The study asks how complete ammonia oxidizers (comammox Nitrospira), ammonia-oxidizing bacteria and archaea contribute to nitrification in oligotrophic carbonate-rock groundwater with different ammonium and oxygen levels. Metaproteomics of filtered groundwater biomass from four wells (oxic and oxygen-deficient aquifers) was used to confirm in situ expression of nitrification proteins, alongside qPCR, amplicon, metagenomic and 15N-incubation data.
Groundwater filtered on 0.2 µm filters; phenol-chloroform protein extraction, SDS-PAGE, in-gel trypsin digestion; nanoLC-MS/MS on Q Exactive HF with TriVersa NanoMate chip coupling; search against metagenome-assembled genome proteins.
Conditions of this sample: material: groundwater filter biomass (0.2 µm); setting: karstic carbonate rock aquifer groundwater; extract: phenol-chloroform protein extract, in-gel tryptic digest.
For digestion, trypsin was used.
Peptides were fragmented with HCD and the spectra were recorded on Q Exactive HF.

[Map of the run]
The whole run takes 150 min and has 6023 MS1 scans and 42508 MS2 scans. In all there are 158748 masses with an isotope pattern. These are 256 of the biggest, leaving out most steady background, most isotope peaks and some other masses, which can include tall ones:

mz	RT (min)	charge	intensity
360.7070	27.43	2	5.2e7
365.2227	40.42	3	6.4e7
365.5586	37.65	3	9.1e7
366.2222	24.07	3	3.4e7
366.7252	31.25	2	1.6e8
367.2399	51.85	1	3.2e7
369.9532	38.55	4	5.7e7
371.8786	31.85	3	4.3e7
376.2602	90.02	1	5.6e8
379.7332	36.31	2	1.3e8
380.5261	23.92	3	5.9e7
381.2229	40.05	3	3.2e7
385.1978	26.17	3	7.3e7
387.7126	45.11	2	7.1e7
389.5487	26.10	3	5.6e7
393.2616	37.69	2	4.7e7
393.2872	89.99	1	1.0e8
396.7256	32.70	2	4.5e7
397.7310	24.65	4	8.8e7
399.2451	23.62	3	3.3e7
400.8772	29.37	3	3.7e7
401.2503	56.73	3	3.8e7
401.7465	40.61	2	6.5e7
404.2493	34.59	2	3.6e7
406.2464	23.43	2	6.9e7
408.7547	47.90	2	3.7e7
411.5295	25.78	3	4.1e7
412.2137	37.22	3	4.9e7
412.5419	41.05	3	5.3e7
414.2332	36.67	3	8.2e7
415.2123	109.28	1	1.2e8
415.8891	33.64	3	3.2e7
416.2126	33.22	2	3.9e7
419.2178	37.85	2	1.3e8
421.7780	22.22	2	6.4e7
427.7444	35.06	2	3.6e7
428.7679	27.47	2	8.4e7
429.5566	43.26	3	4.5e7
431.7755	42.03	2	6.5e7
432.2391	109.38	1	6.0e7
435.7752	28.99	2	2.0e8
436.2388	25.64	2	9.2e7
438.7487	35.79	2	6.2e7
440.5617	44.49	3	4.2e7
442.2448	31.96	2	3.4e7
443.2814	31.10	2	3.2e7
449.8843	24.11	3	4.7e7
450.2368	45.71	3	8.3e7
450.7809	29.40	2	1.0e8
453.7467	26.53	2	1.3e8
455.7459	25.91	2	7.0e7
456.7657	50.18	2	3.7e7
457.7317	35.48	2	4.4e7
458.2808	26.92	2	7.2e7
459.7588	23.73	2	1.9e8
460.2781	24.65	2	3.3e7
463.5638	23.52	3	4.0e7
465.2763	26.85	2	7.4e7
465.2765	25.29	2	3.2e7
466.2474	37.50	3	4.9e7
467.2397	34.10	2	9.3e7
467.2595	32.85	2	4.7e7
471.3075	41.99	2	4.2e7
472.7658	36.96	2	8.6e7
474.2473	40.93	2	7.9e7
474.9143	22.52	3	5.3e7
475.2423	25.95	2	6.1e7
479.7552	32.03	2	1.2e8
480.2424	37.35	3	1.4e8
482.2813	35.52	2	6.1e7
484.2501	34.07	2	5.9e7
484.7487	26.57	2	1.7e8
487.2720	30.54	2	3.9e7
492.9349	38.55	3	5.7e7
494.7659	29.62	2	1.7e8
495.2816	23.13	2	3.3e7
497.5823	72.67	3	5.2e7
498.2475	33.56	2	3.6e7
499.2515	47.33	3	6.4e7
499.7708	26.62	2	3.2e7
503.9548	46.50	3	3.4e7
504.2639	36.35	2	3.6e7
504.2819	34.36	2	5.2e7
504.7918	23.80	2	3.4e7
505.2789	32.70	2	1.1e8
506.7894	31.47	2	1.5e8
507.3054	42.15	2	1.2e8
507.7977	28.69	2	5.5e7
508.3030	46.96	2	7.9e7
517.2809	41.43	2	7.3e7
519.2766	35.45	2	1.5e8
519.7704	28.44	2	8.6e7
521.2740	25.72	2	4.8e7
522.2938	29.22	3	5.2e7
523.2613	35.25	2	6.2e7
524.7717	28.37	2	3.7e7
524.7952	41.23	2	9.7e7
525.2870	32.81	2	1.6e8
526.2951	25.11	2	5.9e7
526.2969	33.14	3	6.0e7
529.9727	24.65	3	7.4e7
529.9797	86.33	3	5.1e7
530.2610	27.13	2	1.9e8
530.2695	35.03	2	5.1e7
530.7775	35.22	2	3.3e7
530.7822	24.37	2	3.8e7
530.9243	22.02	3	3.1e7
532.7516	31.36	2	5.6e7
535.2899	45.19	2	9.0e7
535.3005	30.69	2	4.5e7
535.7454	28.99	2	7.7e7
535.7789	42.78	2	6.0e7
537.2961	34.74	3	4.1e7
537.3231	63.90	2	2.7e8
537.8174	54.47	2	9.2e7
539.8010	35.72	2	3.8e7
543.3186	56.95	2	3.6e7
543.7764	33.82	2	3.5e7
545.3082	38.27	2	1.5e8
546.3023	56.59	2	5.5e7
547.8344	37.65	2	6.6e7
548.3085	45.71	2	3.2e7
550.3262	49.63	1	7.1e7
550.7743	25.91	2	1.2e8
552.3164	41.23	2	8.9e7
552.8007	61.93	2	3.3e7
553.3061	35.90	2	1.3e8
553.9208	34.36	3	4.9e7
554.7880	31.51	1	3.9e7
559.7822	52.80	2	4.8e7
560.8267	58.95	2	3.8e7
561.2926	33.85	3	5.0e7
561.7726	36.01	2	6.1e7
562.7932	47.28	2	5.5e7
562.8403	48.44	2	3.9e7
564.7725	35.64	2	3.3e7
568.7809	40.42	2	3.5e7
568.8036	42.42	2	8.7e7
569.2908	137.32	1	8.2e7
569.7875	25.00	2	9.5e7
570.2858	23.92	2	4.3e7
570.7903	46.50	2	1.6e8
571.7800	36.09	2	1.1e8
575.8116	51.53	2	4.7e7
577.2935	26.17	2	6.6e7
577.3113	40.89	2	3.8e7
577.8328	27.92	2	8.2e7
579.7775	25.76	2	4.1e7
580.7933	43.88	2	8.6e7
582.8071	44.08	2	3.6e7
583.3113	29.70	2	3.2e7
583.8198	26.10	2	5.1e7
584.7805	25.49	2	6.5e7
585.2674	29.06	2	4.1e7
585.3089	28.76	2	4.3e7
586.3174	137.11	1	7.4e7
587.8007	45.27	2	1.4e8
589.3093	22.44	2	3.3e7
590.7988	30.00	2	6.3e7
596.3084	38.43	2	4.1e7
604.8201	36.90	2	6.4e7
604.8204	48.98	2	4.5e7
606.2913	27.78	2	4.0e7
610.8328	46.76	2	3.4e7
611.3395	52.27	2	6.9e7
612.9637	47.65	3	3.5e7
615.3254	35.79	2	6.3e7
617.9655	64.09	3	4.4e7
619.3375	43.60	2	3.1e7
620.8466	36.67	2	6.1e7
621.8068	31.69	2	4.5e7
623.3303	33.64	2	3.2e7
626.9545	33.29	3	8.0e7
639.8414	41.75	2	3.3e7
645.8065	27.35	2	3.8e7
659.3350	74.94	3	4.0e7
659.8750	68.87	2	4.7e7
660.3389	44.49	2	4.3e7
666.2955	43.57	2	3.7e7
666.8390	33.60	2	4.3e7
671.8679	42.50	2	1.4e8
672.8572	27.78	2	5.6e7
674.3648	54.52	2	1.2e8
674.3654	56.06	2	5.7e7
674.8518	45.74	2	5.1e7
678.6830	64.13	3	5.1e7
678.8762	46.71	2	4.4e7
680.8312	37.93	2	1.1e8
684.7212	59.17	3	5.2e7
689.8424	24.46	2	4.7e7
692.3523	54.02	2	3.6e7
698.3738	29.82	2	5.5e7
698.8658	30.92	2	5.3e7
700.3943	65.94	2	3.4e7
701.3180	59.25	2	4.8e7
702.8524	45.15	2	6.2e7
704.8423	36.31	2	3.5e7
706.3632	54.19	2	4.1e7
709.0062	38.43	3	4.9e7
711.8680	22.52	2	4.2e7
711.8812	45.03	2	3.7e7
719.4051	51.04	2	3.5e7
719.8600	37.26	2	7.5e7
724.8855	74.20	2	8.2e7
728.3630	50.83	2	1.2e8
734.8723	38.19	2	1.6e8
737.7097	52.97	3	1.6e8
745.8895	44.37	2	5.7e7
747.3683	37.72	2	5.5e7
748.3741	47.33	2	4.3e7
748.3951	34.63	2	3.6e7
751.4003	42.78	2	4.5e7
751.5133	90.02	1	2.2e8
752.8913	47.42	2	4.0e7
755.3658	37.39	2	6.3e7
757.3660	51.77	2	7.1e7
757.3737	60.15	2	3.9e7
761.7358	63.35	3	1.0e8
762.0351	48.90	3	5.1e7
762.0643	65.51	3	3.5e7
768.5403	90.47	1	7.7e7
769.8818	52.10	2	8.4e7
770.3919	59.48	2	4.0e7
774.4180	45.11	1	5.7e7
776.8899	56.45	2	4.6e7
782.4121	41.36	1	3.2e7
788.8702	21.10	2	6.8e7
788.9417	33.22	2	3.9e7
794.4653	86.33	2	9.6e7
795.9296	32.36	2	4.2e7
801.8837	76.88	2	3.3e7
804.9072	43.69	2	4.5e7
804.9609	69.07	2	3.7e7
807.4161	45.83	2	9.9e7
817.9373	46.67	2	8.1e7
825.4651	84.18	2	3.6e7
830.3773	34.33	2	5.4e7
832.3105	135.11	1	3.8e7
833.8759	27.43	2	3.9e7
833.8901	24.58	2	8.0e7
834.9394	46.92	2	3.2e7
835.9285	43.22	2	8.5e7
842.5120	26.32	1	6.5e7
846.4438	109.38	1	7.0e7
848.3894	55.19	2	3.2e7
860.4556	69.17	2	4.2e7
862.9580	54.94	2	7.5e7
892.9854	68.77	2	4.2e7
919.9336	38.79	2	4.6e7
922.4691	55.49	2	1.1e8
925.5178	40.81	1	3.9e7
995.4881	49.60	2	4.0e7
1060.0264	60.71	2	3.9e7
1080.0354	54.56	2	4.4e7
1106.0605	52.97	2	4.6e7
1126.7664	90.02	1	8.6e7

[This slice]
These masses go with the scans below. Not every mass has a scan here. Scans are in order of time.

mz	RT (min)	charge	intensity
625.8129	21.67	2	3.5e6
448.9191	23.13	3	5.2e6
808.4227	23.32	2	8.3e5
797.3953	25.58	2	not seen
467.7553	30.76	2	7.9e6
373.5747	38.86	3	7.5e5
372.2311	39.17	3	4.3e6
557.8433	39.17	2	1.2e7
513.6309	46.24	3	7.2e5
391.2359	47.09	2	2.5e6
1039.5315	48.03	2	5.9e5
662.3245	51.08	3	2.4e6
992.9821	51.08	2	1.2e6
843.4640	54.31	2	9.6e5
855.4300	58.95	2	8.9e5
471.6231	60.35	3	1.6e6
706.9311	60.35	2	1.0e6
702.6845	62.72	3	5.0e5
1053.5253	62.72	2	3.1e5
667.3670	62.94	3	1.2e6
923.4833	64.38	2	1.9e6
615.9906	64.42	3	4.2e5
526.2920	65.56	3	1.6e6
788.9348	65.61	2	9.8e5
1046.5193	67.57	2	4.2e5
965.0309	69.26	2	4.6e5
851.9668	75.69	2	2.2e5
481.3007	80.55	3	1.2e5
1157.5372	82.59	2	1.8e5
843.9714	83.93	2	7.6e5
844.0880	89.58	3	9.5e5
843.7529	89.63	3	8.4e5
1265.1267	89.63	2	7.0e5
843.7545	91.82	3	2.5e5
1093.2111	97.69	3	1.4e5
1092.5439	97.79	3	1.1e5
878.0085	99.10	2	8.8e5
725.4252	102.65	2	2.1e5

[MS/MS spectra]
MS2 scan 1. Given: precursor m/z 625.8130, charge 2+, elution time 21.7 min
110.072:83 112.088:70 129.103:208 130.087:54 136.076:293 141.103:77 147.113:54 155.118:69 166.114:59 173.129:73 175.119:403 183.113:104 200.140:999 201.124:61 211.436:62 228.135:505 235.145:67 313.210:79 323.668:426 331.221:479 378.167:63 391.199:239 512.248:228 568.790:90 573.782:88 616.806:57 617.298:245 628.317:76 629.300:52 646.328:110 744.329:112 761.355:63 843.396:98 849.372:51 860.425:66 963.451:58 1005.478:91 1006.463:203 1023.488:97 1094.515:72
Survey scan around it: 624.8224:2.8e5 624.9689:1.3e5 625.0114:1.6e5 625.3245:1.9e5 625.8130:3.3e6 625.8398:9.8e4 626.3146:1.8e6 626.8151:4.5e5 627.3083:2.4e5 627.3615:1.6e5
Sequence: NIYVDAEDRR
Est. probability: 75%
Next best: none
Peak assignments: 175.119 is y1 +R | 331.221 is y2 +R | 646.328 is y5 +AED | 323.668 is y5^2 | 761.355 is y6 +D | 860.425 is y7 +V | 1023.488 is y8 +Y | 512.248 is y8^2 | 568.790 is y9^2 +I | 228.135 is b2 +NI | 391.199 is b3 +Y | 313.210 is y2-H2O | 628.317 is y5-H2O | 629.300 is y5-NH3 | 744.329 is y6-NH3 | 843.396 is y7-NH3 | 1005.478 is y8-H2O | 1006.463 is y8-NH3 | 200.140 is a2 | 616.806 is prec-H2O^2 | 617.298 is prec-NH3^2 | 378.167 is int YVD | 112.088 is immonium R-NH3 | 136.076 is immonium Y

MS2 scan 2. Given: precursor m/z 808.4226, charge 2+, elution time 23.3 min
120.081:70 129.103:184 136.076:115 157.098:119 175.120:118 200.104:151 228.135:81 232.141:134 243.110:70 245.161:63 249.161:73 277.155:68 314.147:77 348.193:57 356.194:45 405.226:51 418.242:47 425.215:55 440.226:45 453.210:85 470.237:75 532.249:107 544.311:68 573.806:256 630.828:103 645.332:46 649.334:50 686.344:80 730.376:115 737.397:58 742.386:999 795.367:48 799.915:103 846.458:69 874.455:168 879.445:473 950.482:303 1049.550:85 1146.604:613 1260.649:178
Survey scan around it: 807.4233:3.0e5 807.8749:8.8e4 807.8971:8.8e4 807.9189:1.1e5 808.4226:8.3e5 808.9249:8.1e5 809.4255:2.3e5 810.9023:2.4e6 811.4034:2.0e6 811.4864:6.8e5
Sequence: GVAQNPVAHPLGGGEGR
Est. probability: 99%
Next best: none
Peak assignments: 175.120 is y1 +R | 232.141 is y2 +G | 532.249 is y6 | 645.332 is y7 +L | 742.386 is y8 +P | 879.445 is y9 +H | 440.226 is y9^2 | 950.482 is y10 +A | 1049.550 is y11 +V | 1146.604 is y12 +P | 573.806 is y12^2 | 1260.649 is y13 +N | 630.828 is y13^2 | 730.376 is y15^2 +AQ | 157.098 is b2 +GV | 228.135 is b3 +A | 356.194 is b4 +Q | 470.237 is b5 +N | 737.397 is b8 +PVA | 874.455 is b9 +H | 686.344 is y14-NH3^2 | 453.210 is b5-NH3 | 649.334 is b7-NH3 | 129.103 is a2 | 846.458 is a9 | 799.915 is prec-NH3^2 | 200.104 is int AQ | 243.110 is int QN | 314.147 is int AQN | 405.226 is int PVAH

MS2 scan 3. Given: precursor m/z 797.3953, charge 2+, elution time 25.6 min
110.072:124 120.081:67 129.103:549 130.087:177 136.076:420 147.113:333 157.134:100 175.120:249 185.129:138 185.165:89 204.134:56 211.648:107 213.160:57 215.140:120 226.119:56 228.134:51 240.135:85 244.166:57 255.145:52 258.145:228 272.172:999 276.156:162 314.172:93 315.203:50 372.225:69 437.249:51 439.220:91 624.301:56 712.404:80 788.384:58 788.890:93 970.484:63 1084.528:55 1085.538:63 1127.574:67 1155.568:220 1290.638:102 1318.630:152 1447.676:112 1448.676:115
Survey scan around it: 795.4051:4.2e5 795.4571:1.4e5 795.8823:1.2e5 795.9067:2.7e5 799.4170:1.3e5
Sequence: no confident match

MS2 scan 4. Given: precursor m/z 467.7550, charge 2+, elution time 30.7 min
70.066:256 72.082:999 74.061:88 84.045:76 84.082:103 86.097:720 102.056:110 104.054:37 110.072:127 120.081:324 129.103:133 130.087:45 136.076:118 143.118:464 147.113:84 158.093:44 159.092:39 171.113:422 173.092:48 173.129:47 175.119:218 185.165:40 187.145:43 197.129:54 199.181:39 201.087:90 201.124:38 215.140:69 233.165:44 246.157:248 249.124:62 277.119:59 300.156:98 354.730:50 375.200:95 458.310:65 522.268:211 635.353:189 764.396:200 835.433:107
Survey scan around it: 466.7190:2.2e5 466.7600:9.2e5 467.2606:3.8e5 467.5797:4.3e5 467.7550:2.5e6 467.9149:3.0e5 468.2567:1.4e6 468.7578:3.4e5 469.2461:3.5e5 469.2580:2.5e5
Sequence: VAEIFEAR
Est. probability: 70%
Next best: VAELFEAR (confidence 25%)
Leucine and isoleucine cannot be told apart here.
Peak assignments, assuming the first: 175.119 is y1 +R | 246.157 is y2 +A | 375.200 is y3 +E | 522.268 is y4 +F | 635.353 is y5 +I | 764.396 is y6 +E | 835.433 is y7 +A | 171.113 is b2 +VA | 300.156 is b3 +E | 158.093 is y1-NH3 | 143.118 is a2 | 173.092 is int AE-CO | 201.087 is int AE | 249.124 is int FE-CO | 277.119 is int FE | 72.082 is immonium V | 84.045 is immonium E-H2O | 86.097 is immonium L/I | 102.056 is immonium E | 120.081 is immonium F

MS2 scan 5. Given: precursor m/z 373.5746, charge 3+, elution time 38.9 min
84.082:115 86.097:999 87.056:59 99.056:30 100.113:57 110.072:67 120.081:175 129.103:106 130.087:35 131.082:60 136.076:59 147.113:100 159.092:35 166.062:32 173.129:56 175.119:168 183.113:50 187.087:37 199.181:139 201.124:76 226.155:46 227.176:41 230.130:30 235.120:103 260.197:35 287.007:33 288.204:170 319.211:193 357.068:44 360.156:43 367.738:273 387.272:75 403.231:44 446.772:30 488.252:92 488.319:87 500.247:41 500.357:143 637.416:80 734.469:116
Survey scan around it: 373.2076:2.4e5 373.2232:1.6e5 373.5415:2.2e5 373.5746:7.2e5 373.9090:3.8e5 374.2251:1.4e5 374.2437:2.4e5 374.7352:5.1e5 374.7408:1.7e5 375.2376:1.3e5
Sequence: ILSAPHILVR
Est. probability: 98%
Next best: none
Peak assignments: 175.119 is y1 +R | 387.272 is y3 +LV | 500.357 is y4 +I | 637.416 is y5 +H | 319.211 is y5^2 | 734.469 is y6 +P | 367.738 is y6^2 | 446.772 is y8^2 +SA | 227.176 is b2 +IL | 199.181 is a2 | 173.129 is int LS-CO | 183.113 is int LS-H2O | 201.124 is int LS | 235.120 is int PH | 86.097 is immonium L/I | 110.072 is immonium H

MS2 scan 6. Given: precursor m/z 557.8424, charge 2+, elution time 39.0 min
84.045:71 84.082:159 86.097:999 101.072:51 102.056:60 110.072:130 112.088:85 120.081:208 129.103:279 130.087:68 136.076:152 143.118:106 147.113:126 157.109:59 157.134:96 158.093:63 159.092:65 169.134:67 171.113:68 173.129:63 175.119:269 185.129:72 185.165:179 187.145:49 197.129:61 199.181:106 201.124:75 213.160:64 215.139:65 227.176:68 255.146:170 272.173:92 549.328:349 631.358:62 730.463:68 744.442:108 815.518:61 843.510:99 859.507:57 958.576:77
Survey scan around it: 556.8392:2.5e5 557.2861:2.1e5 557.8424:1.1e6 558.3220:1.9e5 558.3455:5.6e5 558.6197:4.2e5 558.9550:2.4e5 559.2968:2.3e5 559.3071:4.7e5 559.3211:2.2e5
Sequence: RVEFVIVPR
Est. probability: 99%
Next best: none
Peak assignments: 175.119 is y1 +R | 272.173 is y2 +P | 730.463 is y6 | 859.507 is y7 +E | 958.576 is y8 +V | 631.358 is b5 | 744.442 is b6 +I | 843.510 is b7 +V | 157.109 is y1-H2O | 158.093 is y1-NH3 | 255.146 is y2-NH3 | 815.518 is a7 | 549.328 is prec-NH3^2 | 169.134 is int VP-CO | 185.165 is int VI-CO | 197.129 is int VP | 213.160 is int VI | 84.045 is immonium E-H2O | 86.097 is immonium L/I | 102.056 is immonium E | 112.088 is immonium R-NH3 | 120.081 is immonium F

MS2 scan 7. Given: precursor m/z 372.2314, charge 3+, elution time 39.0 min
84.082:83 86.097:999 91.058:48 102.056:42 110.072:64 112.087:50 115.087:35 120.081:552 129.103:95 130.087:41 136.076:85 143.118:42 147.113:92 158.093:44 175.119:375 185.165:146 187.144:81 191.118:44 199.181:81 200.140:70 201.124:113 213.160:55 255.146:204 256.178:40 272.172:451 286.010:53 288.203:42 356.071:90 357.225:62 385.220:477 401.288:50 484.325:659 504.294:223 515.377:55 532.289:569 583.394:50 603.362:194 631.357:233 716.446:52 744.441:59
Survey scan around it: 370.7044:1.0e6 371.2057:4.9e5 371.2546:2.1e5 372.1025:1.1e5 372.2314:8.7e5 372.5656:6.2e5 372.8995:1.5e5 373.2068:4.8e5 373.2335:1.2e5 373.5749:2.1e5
The same neutral mass as scan 6, in a different charge state and at about the same time. The peaks in common include that scan's b5, b6, y1 and y2.
Sequence: RVEFVIVPR
Est. probability: 99%
Next best: none
Peak assignments: 175.119 is y1 +R | 272.172 is y2 +P | 484.325 is y4 +IV | 583.394 is y5 +V | 256.178 is b2 +RV | 385.220 is b3 +E | 532.289 is b4 +F | 631.357 is b5 +V | 744.441 is b6 +I | 158.093 is y1-NH3 | 255.146 is y2-NH3 | 357.225 is a3 | 504.294 is a4 | 603.362 is a5 | 716.446 is a6 | 185.165 is int VI-CO | 213.160 is int VI | 86.097 is immonium L/I | 102.056 is immonium E | 112.087 is immonium R-NH3 | 120.081 is immonium F

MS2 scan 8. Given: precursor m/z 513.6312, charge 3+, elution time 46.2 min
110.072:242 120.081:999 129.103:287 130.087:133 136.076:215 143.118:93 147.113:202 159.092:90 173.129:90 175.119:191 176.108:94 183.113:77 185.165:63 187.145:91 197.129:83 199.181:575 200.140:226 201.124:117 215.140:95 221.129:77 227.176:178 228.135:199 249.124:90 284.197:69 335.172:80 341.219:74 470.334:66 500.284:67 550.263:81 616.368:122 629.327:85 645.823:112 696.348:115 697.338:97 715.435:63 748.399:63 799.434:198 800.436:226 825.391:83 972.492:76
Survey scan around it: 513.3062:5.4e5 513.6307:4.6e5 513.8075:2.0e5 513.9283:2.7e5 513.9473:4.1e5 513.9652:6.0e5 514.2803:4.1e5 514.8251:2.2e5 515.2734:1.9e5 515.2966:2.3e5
Sequence: LLNILSHSLYTHK
Est. probability: 90%
Next best: none
Peak assignments: 147.113 is y1 +K | 748.399 is y6 | 972.492 is y8 +SH | 227.176 is b2 +LL | 341.219 is b3 +N | 129.103 is y1-H2O | 130.087 is y1-NH3 | 199.181 is a2 | 110.072 is immonium H | 136.076 is immonium Y

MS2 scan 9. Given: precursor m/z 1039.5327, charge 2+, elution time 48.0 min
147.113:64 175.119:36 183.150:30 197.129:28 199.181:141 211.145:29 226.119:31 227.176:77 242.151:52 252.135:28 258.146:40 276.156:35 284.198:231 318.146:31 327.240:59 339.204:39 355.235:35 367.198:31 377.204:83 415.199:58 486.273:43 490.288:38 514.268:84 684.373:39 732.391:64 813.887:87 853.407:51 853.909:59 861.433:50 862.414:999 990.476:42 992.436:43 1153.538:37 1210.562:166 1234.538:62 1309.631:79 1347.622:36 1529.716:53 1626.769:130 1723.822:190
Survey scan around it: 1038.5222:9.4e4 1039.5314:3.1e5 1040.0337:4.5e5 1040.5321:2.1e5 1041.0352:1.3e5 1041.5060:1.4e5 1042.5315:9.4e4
Sequence: unknown

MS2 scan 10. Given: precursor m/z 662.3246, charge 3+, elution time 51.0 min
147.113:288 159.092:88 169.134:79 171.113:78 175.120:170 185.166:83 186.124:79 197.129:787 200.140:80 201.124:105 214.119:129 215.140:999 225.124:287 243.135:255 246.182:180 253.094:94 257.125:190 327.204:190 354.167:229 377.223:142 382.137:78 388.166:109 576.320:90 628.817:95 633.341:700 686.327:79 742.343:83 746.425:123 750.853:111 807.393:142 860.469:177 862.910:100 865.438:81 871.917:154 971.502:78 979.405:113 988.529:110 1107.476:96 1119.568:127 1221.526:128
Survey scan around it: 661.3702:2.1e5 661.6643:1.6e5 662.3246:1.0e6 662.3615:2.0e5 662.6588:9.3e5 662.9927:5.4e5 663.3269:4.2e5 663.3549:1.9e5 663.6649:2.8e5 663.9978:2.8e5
Sequence: EIELEDHMQNIGAQMVK
Est. probability: 99%
Next best: none
Peak assignments: 147.113 is y1 +K | 246.182 is y2 +V | 377.223 is y3 +M | 576.320 is y5 +AQ | 633.341 is y6 +G | 746.425 is y7 +I | 860.469 is y8 +N | 988.529 is y9 +Q | 1119.568 is y10 +M | 628.817 is y11^2 +H | 686.327 is y12^2 +D | 750.853 is y13^2 +E | 807.393 is y14^2 +L | 871.917 is y15^2 +E | 243.135 is b2 +EI | 971.502 is y9-NH3 | 742.343 is y13-NH3^2 | 862.910 is y15-H2O^2 | 225.124 is b2-H2O | 354.167 is b3-H2O | 1107.476 is b9-H2O | 1221.526 is b10-H2O | 215.140 is a2 | 171.113 is int IG | 253.094 is int DH | 257.125 is int GAQ | 382.137 is int EDH | 388.166 is int GAQM

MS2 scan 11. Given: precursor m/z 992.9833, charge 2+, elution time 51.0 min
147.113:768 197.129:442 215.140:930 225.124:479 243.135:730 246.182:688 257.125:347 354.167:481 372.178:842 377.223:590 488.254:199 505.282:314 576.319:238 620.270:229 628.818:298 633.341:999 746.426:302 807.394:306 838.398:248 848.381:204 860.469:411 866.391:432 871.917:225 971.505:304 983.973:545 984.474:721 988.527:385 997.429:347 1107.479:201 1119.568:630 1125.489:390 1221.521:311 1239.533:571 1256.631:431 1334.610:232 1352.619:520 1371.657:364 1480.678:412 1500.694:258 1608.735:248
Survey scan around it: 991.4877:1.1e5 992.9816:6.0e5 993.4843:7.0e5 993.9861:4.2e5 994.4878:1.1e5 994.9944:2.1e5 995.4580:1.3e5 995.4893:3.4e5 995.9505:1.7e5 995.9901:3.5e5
The same neutral mass as scan 10, in a different charge state and at about the same time. The peaks in common include that scan's y6, y7, y8, y9, y10, y11^2, y14^2 and y15^2.
Sequence: EIELEDHMQNIGAQMVK
Est. probability: 99%
Next best: none
Peak assignments: 147.113 is y1 +K | 246.182 is y2 +V | 377.223 is y3 +M | 505.282 is y4 +Q | 576.319 is y5 +A | 633.341 is y6 +G | 746.426 is y7 +I | 860.469 is y8 +N | 988.527 is y9 +Q | 1119.568 is y10 +M | 1256.631 is y11 +H | 628.818 is y11^2 | 1371.657 is y12 +D | 1500.694 is y13 +E | 807.394 is y14^2 +L | 871.917 is y15^2 +E | 243.135 is b2 +EI | 372.178 is b3 +E | 866.391 is b7 | 997.429 is b8 +M | 1125.489 is b9 +Q | 1239.533 is b10 +N | 620.270 is b10^2 | 1352.619 is b11 +I | 1480.678 is b13 +GA | 1608.735 is b14 +Q | 488.254 is y4-NH3 | 971.505 is y9-NH3 | 225.124 is b2-H2O | 354.167 is b3-H2O | 848.381 is b7-H2O | 1107.479 is b9-H2O | 1221.521 is b10-H2O | 1334.610 is b11-H2O | 215.140 is a2 | 838.398 is a7 | 983.973 is prec-H2O^2 | 984.474 is prec-NH3^2 | 257.125 is int GAQ

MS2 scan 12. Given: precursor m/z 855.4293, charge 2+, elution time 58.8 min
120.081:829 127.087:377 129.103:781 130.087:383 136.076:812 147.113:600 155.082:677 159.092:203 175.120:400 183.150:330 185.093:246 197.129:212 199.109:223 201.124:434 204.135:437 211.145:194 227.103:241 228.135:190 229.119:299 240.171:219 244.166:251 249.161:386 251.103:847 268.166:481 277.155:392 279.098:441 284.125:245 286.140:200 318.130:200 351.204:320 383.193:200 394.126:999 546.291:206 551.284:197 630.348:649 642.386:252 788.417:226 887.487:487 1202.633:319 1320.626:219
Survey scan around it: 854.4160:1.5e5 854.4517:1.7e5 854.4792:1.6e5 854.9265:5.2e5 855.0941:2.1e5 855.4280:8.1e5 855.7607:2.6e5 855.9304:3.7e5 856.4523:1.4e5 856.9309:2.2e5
Sequence: DYDIDTVVEITNSPK with an M+1 precursor
Est. probability: 90%
Next best: none
Peak assignments: 147.113 is y1 +K | 244.166 is y2 +P | 546.291 is y5 +TNS | 788.417 is y7 +EI | 887.487 is y8 +V | 1202.633 is y11 +DTV | 279.098 is b2 +DY | 394.126 is b3 +D | 129.103 is y1-H2O | 130.087 is y1-NH3 | 251.103 is a2 | 136.076 is immonium Y

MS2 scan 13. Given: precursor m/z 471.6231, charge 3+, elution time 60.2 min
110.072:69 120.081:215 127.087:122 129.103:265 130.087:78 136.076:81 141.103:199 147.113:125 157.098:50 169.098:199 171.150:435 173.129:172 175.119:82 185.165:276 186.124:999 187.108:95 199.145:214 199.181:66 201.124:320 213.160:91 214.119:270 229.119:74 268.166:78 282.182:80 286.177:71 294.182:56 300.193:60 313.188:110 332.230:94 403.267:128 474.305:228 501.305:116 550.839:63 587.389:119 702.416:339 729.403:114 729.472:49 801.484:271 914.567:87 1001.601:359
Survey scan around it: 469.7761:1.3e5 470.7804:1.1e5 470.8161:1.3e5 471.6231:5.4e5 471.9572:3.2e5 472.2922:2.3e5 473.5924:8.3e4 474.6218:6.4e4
Sequence: NVVVSLVDIAAGKK
Est. probability: 99%
Next best: none
Peak assignments: 147.113 is y1 +K | 332.230 is y3 +GK | 403.267 is y4 +A | 474.305 is y5 +A | 587.389 is y6 +I | 702.416 is y7 +D | 801.484 is y8 +V | 914.567 is y9 +L | 1001.601 is y10 +S | 501.305 is y10^2 | 550.839 is y11^2 +V | 214.119 is b2 +NV | 313.188 is b3 +V | 129.103 is y1-H2O | 130.087 is y1-NH3 | 186.124 is a2 | 169.098 is int VS-H2O | 171.150 is int VV-CO | 173.129 is int SL-CO | 185.165 is int LV-CO | 187.108 is int VS | 199.145 is int VV | 201.124 is int SL | 213.160 is int LV | 229.119 is int DI | 268.166 is int VVS-H2O | 282.182 is int VSL-H2O | 286.177 is int VVS | 300.193 is int VSL

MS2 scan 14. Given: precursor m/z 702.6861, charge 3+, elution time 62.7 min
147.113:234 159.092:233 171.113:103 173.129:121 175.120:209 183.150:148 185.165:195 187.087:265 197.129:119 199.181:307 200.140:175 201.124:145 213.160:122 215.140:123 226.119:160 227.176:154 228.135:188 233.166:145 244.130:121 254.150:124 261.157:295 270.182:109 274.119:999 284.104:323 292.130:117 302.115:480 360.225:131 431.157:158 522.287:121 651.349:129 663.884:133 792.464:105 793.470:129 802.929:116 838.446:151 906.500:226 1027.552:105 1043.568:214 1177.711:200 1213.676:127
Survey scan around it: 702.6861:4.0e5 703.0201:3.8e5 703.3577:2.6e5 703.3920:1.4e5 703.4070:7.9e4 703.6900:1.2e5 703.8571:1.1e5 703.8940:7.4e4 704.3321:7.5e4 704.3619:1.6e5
Sequence: DWEAYDIGLHGVVYQVNK
Est. probability: 99%
Next best: none
Peak assignments: 147.113 is y1 +K | 261.157 is y2 +N | 360.225 is y3 +V | 651.349 is y5 +YQ | 906.500 is y8 +GVV | 1043.568 is y9 +H | 522.287 is y9^2 | 1213.676 is y11 +GL | 663.884 is y12^2 +I | 802.929 is y14^2 +YD | 838.446 is y15^2 +A | 302.115 is b2 +DW | 431.157 is b3 +E | 244.130 is y2-NH3 | 284.104 is b2-H2O | 274.119 is a2 | 171.113 is int IG | 200.140 is int QV-CO | 228.135 is int QV | 292.130 is int YQ | 159.092 is immonium W

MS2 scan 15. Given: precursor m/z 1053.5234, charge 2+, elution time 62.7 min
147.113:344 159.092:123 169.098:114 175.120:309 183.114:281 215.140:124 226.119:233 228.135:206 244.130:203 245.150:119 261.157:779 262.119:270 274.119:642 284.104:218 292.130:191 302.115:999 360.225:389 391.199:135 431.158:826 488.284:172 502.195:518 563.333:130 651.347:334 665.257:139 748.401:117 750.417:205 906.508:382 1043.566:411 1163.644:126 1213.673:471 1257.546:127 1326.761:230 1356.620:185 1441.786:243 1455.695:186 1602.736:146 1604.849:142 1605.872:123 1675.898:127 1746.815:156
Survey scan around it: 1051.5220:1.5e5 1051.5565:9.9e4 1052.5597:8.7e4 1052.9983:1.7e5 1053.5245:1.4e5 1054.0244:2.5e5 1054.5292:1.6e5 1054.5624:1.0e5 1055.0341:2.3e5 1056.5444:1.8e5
Same neutral mass as scan 14, at another charge and at about the same time. Shared peaks include scan 14's b3, y1, y2, y3, y5, y8, y9 and y11.
Sequence: DWEAYDIGLHGVVYQVNK
Est. probability: 99%
Next best: none
Peak assignments: 147.113 is y1 +K | 261.157 is y2 +N | 360.225 is y3 +V | 488.284 is y4 +Q | 651.347 is y5 +Y | 750.417 is y6 +V | 906.508 is y8 +GV | 1043.566 is y9 +H | 1213.673 is y11 +GL | 1326.761 is y12 +I | 1441.786 is y13 +D | 1604.849 is y14 +Y | 1675.898 is y15 +A | 302.115 is b2 +DW | 431.158 is b3 +E | 502.195 is b4 +A | 665.257 is b5 +Y | 1356.620 is b12 | 1455.695 is b13 +V | 1746.815 is b15 +YQ | 244.130 is y2-NH3 | 284.104 is b2-H2O | 274.119 is a2 | 228.135 is int QV | 292.130 is int YQ | 391.199 is int VYQ | 159.092 is immonium W

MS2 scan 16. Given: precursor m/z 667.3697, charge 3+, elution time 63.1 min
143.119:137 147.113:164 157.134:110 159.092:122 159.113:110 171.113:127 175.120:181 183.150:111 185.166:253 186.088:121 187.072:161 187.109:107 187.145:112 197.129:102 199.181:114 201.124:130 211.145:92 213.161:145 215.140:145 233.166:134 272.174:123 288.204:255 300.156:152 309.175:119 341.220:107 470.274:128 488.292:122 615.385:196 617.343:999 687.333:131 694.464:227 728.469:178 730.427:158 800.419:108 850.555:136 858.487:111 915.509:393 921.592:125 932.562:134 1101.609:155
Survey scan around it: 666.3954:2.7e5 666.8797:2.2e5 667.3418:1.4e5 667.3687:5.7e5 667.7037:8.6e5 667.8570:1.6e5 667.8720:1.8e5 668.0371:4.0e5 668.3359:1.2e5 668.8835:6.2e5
Sequence: IVQSGSDLVSVGQLPFTPR
Est. probability: 99%
Next best: none
Peak assignments: 175.120 is y1 +R | 272.174 is y2 +P | 617.343 is y5 +PFT | 309.175 is y5^2 | 730.427 is y6 +L | 858.487 is y7 +Q | 915.509 is y8 +G | 1101.609 is y10 +SV | 213.161 is b2 +IV | 341.220 is b3 +Q | 687.333 is b7 | 800.419 is b8 +L | 185.166 is a2 | 159.113 is int VS-CO | 183.150 is int LP-CO | 186.088 is int GQ | 187.109 is int VS | 211.145 is int LP

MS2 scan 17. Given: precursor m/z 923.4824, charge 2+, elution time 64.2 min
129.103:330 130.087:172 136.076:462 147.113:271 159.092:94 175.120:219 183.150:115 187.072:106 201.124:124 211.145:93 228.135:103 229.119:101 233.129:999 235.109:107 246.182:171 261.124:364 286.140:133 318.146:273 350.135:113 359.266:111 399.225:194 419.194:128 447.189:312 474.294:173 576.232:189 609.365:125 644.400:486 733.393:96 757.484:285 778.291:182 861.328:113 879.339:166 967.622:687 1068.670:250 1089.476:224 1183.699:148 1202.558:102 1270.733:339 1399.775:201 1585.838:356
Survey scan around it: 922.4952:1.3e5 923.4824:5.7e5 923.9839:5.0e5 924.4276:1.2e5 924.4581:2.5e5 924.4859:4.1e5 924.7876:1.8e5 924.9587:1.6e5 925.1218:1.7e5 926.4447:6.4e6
Sequence: PYGEESDTPIIGLDLVK
Est. probability: 99%
Next best: none
Peak assignments: 147.113 is y1 +K | 246.182 is y2 +V | 359.266 is y3 +L | 474.294 is y4 +D | 644.400 is y6 +GL | 757.484 is y7 +I | 967.622 is y9 +PI | 1068.670 is y10 +T | 1183.699 is y11 +D | 1270.733 is y12 +S | 1399.775 is y13 +E | 1585.838 is y15 +GE | 261.124 is b2 +PY | 318.146 is b3 +G | 447.189 is b4 +E | 576.232 is b5 +E | 778.291 is b7 +SD | 879.339 is b8 +T | 1089.476 is b10 +PI | 1202.558 is b11 +I | 129.103 is y1-H2O | 130.087 is y1-NH3 | 861.328 is b8-H2O | 233.129 is a2 | 419.194 is a4 | 183.150 is int PI-CO | 187.072 is int GE | 201.124 is int LD-CO | 211.145 is int PI | 229.119 is int LD | 286.140 is int GLD | 350.135 is int YGE | 399.225 is int IGLD | 609.365 is int PIIGLD | 136.076 is immonium Y

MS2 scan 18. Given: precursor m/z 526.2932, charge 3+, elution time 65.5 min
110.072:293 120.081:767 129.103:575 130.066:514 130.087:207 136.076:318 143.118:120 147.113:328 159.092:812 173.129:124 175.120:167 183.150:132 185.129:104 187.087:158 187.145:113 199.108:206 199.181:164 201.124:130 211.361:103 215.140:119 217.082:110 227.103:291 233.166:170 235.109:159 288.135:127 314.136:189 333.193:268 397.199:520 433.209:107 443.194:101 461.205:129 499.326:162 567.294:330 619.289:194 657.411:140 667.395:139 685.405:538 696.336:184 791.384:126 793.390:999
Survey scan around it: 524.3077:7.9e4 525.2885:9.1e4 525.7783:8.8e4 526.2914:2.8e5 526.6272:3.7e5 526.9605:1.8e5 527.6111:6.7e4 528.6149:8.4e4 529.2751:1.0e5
Sequence: K(+14.02)VGISWVPESFWK
Est. probability: 85%
Next best: none
Peak assignments: 147.113 is y1 +K | 333.193 is y2 +W | 567.294 is y4 +SF | 696.336 is y5 +E | 793.390 is y6 +P | 397.199 is y6^2 | 499.326 is b5 | 685.405 is b6 +W | 129.103 is y1-H2O | 130.087 is y1-NH3 | 667.395 is b6-H2O | 657.411 is a6 | 173.129 is int IS-CO | 199.108 is int PE-CO | 201.124 is int IS | 217.082 is int ES | 227.103 is int PE | 235.109 is int SF | 314.136 is int PES | 461.205 is int PESF | 120.081 is immonium F | 159.092 is immonium W

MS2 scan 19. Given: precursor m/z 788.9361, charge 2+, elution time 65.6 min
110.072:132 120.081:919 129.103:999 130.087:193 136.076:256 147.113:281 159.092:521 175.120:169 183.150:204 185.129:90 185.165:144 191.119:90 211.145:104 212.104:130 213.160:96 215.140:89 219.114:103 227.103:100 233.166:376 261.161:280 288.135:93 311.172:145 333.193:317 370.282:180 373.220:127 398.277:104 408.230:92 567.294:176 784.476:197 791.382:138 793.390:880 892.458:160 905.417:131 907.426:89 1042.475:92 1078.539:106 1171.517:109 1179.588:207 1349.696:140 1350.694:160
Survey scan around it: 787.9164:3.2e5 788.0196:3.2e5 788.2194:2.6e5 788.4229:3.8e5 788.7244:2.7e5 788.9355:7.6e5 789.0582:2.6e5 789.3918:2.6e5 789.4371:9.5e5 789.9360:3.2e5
Sequence: no peptide assigned

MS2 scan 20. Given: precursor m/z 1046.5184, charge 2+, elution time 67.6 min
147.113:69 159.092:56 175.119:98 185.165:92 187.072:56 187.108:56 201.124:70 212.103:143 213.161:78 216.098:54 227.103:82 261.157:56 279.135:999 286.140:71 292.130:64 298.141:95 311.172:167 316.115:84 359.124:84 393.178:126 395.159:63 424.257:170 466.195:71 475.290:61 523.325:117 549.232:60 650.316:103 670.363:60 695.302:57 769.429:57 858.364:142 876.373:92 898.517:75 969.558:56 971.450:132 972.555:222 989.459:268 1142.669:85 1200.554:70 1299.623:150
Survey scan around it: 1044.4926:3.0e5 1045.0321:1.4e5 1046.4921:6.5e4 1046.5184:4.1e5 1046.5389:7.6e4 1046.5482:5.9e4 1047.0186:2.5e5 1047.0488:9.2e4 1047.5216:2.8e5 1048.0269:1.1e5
Sequence: EGPEATQYLPNVIVSTNPY
Est. probability: 90%
Next best: none
Peak assignments: 279.135 is y2 +PY | 393.178 is y3 +N | 187.072 is b2 +EG | 876.373 is b8 | 989.459 is b9 +L | 1200.554 is b11 +PN | 1299.623 is b12 +V | 395.159 is b4-H2O | 466.195 is b5-H2O | 695.302 is b7-H2O | 858.364 is b8-H2O | 971.450 is b9-H2O | 185.165 is int VI-CO | 187.108 is int VS | 212.103 is int PN | 213.161 is int VI | 216.098 is int TN | 227.103 is int PE | 292.130 is int QY | 298.141 is int PEA | 311.172 is int PNV | 424.257 is int LPNV | 523.325 is int PNVIV

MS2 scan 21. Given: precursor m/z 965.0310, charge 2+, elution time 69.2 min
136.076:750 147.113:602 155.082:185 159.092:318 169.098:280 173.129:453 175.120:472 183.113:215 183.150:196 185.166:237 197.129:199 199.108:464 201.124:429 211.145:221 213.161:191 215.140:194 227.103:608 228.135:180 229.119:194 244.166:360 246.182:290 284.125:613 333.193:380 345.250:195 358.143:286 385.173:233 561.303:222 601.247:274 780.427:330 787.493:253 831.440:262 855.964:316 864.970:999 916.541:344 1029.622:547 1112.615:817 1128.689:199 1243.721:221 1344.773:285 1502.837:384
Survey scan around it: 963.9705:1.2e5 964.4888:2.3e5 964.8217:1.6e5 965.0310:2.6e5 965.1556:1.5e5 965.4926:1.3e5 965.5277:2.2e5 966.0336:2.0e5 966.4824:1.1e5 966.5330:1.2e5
Sequence: unassigned

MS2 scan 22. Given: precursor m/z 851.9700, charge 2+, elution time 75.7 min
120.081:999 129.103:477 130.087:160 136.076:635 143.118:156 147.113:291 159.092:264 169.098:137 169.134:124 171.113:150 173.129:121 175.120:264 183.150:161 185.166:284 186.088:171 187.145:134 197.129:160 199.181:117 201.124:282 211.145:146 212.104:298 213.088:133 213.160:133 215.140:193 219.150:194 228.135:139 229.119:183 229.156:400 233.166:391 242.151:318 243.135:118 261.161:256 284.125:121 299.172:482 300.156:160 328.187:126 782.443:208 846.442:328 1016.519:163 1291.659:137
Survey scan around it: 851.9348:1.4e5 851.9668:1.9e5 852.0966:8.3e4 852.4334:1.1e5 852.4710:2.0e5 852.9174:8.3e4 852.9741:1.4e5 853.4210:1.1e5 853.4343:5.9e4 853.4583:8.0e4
Sequence: IQGLGAGFIPDILNM(+15.99)K
Est. probability: 90%
Next best: none
Peak assignments: 147.113 is y1 +K | 846.442 is y7 | 242.151 is b2 +IQ | 299.172 is b3 +G | 129.103 is y1-H2O | 130.087 is y1-NH3 | 782.443 is y7-CH4SO | 186.088 is int GAG | 228.135 is int GLG | 120.081 is immonium F

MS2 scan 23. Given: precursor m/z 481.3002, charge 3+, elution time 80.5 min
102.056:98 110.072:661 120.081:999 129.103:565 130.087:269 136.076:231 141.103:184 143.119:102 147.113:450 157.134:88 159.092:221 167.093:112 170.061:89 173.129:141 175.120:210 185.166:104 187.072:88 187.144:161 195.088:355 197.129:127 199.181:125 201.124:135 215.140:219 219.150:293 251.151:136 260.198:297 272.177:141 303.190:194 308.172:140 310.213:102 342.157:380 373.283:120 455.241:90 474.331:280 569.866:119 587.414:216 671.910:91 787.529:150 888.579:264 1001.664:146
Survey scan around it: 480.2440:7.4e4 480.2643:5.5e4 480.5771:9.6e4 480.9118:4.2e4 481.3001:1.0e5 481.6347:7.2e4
Sequence: VFGHLTSLLTLLK
Est. probability: 99%
Next best: none
Peak assignments: 147.113 is y1 +K | 260.198 is y2 +L | 373.283 is y3 +L | 187.144 is y3^2 | 474.331 is y4 +T | 587.414 is y5 +L | 787.529 is y7 +SL | 888.579 is y8 +T | 1001.664 is y9 +L | 569.866 is y10^2 +H | 671.910 is y12^2 +FG | 129.103 is y1-H2O | 130.087 is y1-NH3 | 219.150 is a2 | 167.093 is int GH-CO | 173.129 is int SL-CO | 195.088 is int GH | 197.129 is int LT-H2O | 201.124 is int SL | 215.140 is int LT | 251.151 is int HL | 308.172 is int GHL | 342.157 is int FGH | 455.241 is int FGHL | 110.072 is immonium H | 120.081 is immonium F

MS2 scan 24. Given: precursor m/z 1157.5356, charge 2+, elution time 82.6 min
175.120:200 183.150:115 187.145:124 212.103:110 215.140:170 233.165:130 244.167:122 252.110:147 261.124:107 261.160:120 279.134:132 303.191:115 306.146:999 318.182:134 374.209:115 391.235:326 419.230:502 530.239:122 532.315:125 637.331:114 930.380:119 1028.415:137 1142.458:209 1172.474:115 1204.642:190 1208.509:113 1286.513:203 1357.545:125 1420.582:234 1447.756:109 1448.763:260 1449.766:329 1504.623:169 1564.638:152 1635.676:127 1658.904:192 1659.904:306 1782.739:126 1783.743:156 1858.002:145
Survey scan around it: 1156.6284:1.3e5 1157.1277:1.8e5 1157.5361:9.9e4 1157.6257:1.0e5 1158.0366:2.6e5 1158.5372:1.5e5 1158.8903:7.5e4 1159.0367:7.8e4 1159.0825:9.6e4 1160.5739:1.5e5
Sequence: TGFIIFAGSPDGVMDEFHNPY
Est. probability: 90%
Next best: none
Peak assignments: 279.134 is y2 +PY | 530.239 is y4 +HN | 1208.509 is y10 | 1420.582 is y12 +PD | 1564.638 is y14 +GS | 1635.676 is y15 +A | 1782.739 is y16 +F | 306.146 is b3 +TGF | 419.230 is b4 +I | 532.315 is b5 +I | 261.124 is y2-H2O | 391.235 is a4 | 318.182 is int GFI | 1783.743 is y16 iso1

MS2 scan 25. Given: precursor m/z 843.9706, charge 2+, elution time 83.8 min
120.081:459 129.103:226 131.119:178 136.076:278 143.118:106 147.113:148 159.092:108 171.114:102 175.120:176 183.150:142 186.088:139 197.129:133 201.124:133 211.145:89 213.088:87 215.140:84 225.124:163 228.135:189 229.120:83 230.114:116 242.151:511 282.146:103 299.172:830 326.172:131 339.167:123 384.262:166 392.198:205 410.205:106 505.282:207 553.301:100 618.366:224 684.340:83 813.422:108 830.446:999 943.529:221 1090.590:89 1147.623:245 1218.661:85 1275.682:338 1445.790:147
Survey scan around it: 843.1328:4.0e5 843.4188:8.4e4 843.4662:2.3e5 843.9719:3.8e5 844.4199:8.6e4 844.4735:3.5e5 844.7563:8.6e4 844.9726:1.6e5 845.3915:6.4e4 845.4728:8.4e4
Compared with scan 22, the neutral mass is about 16.00 Da lighter. Recurring here: that scan's b2, b3 and y1. Shifted by that mass: that scan's y7 to 830.446.
Sequence: IQGLGAGFIPDILNMK
Est. probability: 99%
Next best: none
Peak assignments: 147.113 is y1 +K | 392.198 is y3 +NM | 505.282 is y4 +L | 618.366 is y5 +I | 830.446 is y7 +PD | 943.529 is y8 +I | 1090.590 is y9 +F | 1147.623 is y10 +G | 1218.661 is y11 +A | 1275.682 is y12 +G | 1445.790 is y14 +GL | 242.151 is b2 +IQ | 299.172 is b3 +G | 129.103 is y1-H2O | 813.422 is y7-NH3 | 225.124 is b2-NH3 | 282.146 is b3-NH3 | 143.118 is int GL-CO | 171.114 is int GL | 183.150 is int IP-CO | 186.088 is int QG | 201.124 is int DI-CO | 211.145 is int IP | 213.088 is int PD | 228.135 is int LN | 229.120 is int DI | 326.172 is int IPD | 553.301 is int PDILN | 684.340 is int PDILNM | 120.081 is immonium F

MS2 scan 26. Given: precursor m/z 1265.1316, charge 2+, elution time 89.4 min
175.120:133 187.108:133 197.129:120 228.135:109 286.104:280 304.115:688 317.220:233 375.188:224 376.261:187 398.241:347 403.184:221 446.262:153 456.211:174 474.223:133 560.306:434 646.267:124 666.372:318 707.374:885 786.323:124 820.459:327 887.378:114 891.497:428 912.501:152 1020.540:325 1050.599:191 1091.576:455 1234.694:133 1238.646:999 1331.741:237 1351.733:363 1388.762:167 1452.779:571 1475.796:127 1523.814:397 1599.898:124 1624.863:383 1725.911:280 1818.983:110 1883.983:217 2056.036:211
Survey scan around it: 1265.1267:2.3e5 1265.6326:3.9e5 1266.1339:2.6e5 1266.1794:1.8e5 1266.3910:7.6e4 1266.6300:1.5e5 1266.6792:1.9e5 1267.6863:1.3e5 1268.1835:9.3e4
Sequence: TSDVAGDGTTTATIFAEAIFNEGLK
Est. probability: 99%
Next best: none
Peak assignments: 317.220 is y3 +GLK | 446.262 is y4 +E | 560.306 is y5 +N | 707.374 is y6 +F | 820.459 is y7 +I | 891.497 is y8 +A | 1020.540 is y9 +E | 1091.576 is y10 +A | 1238.646 is y11 +F | 1351.733 is y12 +I | 1452.779 is y13 +T | 1523.814 is y14 +A | 1624.863 is y15 +T | 1725.911 is y16 +T | 1883.983 is y18 +GT | 2056.036 is y20 +GD | 304.115 is b3 +TSD | 403.184 is b4 +V | 474.223 is b5 +A | 646.267 is b7 +GD | 286.104 is b3-H2O | 456.211 is b5-H2O | 786.323 is b9-H2O | 887.378 is b10-H2O | 375.188 is a4 | 228.135 is int VAG

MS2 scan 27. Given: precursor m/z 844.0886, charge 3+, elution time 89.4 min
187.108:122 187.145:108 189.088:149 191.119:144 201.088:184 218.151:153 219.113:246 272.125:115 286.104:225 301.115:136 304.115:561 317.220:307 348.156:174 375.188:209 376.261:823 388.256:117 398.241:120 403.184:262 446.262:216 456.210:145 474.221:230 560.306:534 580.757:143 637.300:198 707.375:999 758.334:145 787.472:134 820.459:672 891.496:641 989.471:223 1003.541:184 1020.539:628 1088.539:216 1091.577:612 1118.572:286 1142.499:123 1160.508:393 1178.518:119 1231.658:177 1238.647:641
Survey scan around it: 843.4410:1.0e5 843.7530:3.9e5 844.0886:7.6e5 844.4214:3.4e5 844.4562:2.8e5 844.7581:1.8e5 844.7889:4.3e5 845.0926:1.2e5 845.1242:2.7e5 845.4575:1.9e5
Sequence: TSDVAGDGTTTATIFAEAIFNEGLK with an M+1 precursor
Est. probability: 99%
Next best: none
Peak assignments: 317.220 is y3 +GLK | 446.262 is y4 +E | 560.306 is y5 +N | 707.375 is y6 +F | 820.459 is y7 +I | 891.496 is y8 +A | 1020.539 is y9 +E | 1091.577 is y10 +A | 1238.647 is y11 +F | 189.088 is b2 +TS | 304.115 is b3 +D | 403.184 is b4 +V | 474.221 is b5 +A | 1178.518 is b13 | 286.104 is b3-H2O | 456.210 is b5-H2O | 1160.508 is b13-H2O | 375.188 is a4 | 191.119 is int FA-CO | 201.088 is int AE | 219.113 is int FA | 272.125 is int AEA | 301.115 is int NEG | 348.156 is int FAE

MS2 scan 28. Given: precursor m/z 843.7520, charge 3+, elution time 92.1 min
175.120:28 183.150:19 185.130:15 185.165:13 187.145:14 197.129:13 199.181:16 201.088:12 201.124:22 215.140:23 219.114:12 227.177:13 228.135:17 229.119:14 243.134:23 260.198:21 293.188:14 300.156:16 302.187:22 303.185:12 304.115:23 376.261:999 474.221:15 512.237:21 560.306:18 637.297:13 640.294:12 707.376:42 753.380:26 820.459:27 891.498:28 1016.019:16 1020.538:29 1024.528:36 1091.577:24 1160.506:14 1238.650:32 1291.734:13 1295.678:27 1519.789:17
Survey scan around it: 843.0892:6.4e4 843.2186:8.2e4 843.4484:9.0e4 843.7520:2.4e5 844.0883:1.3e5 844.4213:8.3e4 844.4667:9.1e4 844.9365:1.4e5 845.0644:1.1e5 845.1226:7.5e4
The same neutral mass as scan 26, at another charge, but 3 min later. Shared peaks include scan 26's b5, y5, y6, y7, y8, y9, y10 and y11.
Sequence: TSDVAGDGTTTATIFAEAIFNEGLK
Est. probability: 90%
Next best: none
Peak assignments: 260.198 is y2 +LK | 560.306 is y5 +NEG | 707.376 is y6 +F | 820.459 is y7 +I | 891.498 is y8 +A | 1020.538 is y9 +E | 1091.577 is y10 +A | 1238.650 is y11 +F | 304.115 is b3 +TSD | 474.221 is b5 +VA | 1160.506 is b13-H2O

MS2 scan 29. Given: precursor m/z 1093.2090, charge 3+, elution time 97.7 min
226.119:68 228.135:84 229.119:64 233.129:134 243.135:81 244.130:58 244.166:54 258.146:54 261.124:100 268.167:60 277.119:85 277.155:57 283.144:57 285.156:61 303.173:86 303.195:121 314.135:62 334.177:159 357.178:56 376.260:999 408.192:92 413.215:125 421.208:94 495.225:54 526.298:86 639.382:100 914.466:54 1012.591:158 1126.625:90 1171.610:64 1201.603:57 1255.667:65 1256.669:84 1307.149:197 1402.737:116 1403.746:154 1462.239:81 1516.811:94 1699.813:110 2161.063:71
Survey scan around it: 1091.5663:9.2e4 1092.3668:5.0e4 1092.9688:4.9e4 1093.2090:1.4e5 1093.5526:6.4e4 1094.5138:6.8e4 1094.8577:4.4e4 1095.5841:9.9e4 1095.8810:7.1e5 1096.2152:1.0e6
Sequence: GYLSPYFVTSPDTMEAIFENPYILIHEK with an M+3 precursor
Est. probability: 85%
Next best: none
Peak assignments: 413.215 is y3 +HEK | 526.298 is y4 +I | 639.382 is y5 +L | 1012.591 is y8 +PYI | 1126.625 is y9 +N | 1255.667 is y10 +E | 1402.737 is y11 +F | 334.177 is b3 +GYL | 421.208 is b4 +S | 258.146 is y2-H2O | 314.135 is int PDT | 408.192 is int PYF | 495.225 is int SPYF | 1256.669 is y10 iso1 | 1403.746 is y11 iso1

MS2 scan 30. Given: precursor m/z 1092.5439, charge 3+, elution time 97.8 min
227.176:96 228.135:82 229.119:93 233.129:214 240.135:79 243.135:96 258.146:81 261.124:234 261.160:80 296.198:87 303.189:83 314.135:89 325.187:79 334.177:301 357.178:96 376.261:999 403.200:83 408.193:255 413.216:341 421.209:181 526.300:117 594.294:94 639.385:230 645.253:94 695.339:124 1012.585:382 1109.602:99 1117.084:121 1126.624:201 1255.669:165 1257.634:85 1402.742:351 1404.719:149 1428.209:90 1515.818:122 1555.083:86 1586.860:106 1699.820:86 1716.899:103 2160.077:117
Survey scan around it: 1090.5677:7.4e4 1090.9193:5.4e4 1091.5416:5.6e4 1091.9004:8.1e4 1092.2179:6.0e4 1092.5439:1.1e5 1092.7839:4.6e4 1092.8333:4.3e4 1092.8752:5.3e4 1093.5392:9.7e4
Sequence: GYLSPYFVTSPDTMEAIFENPYILIHEK with an M+1 precursor
Est. probability: 90%
Next best: none
Peak assignments: 413.216 is y3 +HEK | 526.300 is y4 +I | 639.385 is y5 +L | 1012.585 is y8 +PYI | 1126.624 is y9 +N | 1255.669 is y10 +E | 1402.742 is y11 +F | 1515.818 is y12 +I | 1586.860 is y13 +A | 2160.077 is y18 | 334.177 is b3 +GYL | 421.209 is b4 +S | 258.146 is y2-H2O | 1109.602 is y9-NH3 | 403.200 is b4-H2O | 227.176 is int IL | 233.129 is int PY-CO | 261.124 is int PY | 261.160 is int IF | 314.135 is int PDT | 408.193 is int PYF | 645.253 is int PDTMEA | 695.339 is int PYFVTS

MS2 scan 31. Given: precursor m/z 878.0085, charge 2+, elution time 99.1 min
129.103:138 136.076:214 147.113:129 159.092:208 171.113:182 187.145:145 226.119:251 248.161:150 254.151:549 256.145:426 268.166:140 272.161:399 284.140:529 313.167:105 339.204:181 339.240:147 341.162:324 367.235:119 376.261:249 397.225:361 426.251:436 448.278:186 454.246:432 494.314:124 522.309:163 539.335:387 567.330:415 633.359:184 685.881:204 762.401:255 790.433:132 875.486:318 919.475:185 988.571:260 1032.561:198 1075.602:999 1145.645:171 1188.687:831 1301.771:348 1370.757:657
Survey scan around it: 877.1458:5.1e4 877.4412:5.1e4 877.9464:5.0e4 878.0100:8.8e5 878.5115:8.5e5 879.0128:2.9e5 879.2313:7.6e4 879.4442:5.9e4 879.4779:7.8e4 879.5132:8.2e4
Sequence: IGPWLISLVE(+14.02)NASITK
Est. probability: 35%
Next best: none
Peak assignments: 147.113 is y1 +K | 248.161 is y2 +T | 448.278 is y4 +SI | 633.359 is y6 +NA | 875.486 is y8 +VE(+14.02) | 988.571 is y9 +L | 1075.602 is y10 +S | 1188.687 is y11 +I | 1301.771 is y12 +L | 171.113 is b2 +IG | 268.166 is b3 +P | 454.246 is b4 +W | 567.330 is b5 +L | 129.103 is y1-H2O | 426.251 is a4 | 539.335 is a5 | 254.151 is int ASI-H2O | 256.145 is int PW-CO | 272.161 is int ASI | 284.140 is int PW | 341.162 is int GPW | 397.225 is int PWL | 159.092 is immonium W

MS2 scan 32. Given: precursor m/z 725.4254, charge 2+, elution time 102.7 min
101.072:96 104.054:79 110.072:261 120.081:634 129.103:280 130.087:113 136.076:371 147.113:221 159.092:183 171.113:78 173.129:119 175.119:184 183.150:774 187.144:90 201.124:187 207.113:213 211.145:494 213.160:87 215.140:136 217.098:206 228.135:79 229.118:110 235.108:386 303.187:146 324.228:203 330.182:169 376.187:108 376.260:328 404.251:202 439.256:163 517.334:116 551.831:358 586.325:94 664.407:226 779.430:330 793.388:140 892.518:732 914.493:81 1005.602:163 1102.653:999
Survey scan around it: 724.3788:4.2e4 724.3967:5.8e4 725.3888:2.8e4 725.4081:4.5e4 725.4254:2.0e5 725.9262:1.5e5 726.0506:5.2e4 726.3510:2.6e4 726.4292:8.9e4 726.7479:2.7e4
Sequence: FSIPIIDFISGLK
Est. probability: 99%
Next best: none
Peak assignments: 147.113 is y1 +K | 404.251 is y4 +SGL | 517.334 is y5 +I | 664.407 is y6 +F | 779.430 is y7 +D | 892.518 is y8 +I | 1005.602 is y9 +I | 1102.653 is y10 +P | 551.831 is y10^2 | 235.108 is b2 +FS | 129.103 is y1-H2O | 130.087 is y1-NH3 | 217.098 is b2-H2O | 330.182 is b3-H2O | 207.113 is a2 | 171.113 is int GL | 173.129 is int SI-CO | 183.150 is int IP-CO | 201.124 is int SI | 211.145 is int IP | 229.118 is int ID | 324.228 is int IPI | 376.187 is int IDF | 439.256 is int PIID | 586.325 is int PIIDF | 120.081 is immonium F

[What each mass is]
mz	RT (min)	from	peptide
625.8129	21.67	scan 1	NIYVDAEDRR (uncertain)
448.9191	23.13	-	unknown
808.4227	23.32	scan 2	GVAQNPVAHPLGGGEGR
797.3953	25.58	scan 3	unknown
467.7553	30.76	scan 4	VAEIFEAR (I or L uncertain)
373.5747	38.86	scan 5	ILSAPHILVR
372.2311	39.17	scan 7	RVEFVIVPR
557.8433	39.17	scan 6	RVEFVIVPR
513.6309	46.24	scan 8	LLNILSHSLYTHK
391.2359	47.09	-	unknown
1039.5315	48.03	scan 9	unknown
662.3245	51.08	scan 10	EIELEDHMQNIGAQMVK
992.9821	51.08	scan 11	EIELEDHMQNIGAQMVK
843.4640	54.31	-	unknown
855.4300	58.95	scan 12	DYDIDTVVEITNSPK with an M+1 precursor
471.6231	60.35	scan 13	NVVVSLVDIAAGKK
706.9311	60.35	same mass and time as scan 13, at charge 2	NVVVSLVDIAAGKK
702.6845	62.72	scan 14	DWEAYDIGLHGVVYQVNK
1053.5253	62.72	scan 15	DWEAYDIGLHGVVYQVNK
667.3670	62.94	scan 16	IVQSGSDLVSVGQLPFTPR
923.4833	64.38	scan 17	PYGEESDTPIIGLDLVK
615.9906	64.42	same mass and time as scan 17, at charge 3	PYGEESDTPIIGLDLVK
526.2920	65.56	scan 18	K(+14.02)VGISWVPESFWK
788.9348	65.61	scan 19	unknown
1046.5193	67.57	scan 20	EGPEATQYLPNVIVSTNPY
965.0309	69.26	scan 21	unknown
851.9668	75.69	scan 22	IQGLGAGFIPDILNM(+15.99)K
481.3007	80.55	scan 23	VFGHLTSLLTLLK
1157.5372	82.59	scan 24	TGFIIFAGSPDGVMDEFHNPY
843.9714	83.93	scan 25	IQGLGAGFIPDILNMK
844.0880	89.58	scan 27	TSDVAGDGTTTATIFAEAIFNEGLK with an M+1 precursor
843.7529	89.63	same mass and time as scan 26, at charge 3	TSDVAGDGTTTATIFAEAIFNEGLK
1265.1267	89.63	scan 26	TSDVAGDGTTTATIFAEAIFNEGLK
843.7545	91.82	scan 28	TSDVAGDGTTTATIFAEAIFNEGLK
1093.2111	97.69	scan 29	GYLSPYFVTSPDTMEAIFENPYILIHEK with an M+3 precursor
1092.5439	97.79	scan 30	GYLSPYFVTSPDTMEAIFENPYILIHEK with an M+1 precursor
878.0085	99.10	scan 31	IGPWLISLVE(+14.02)NASITK (only a guess)
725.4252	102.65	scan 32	FSIPIIDFISGLK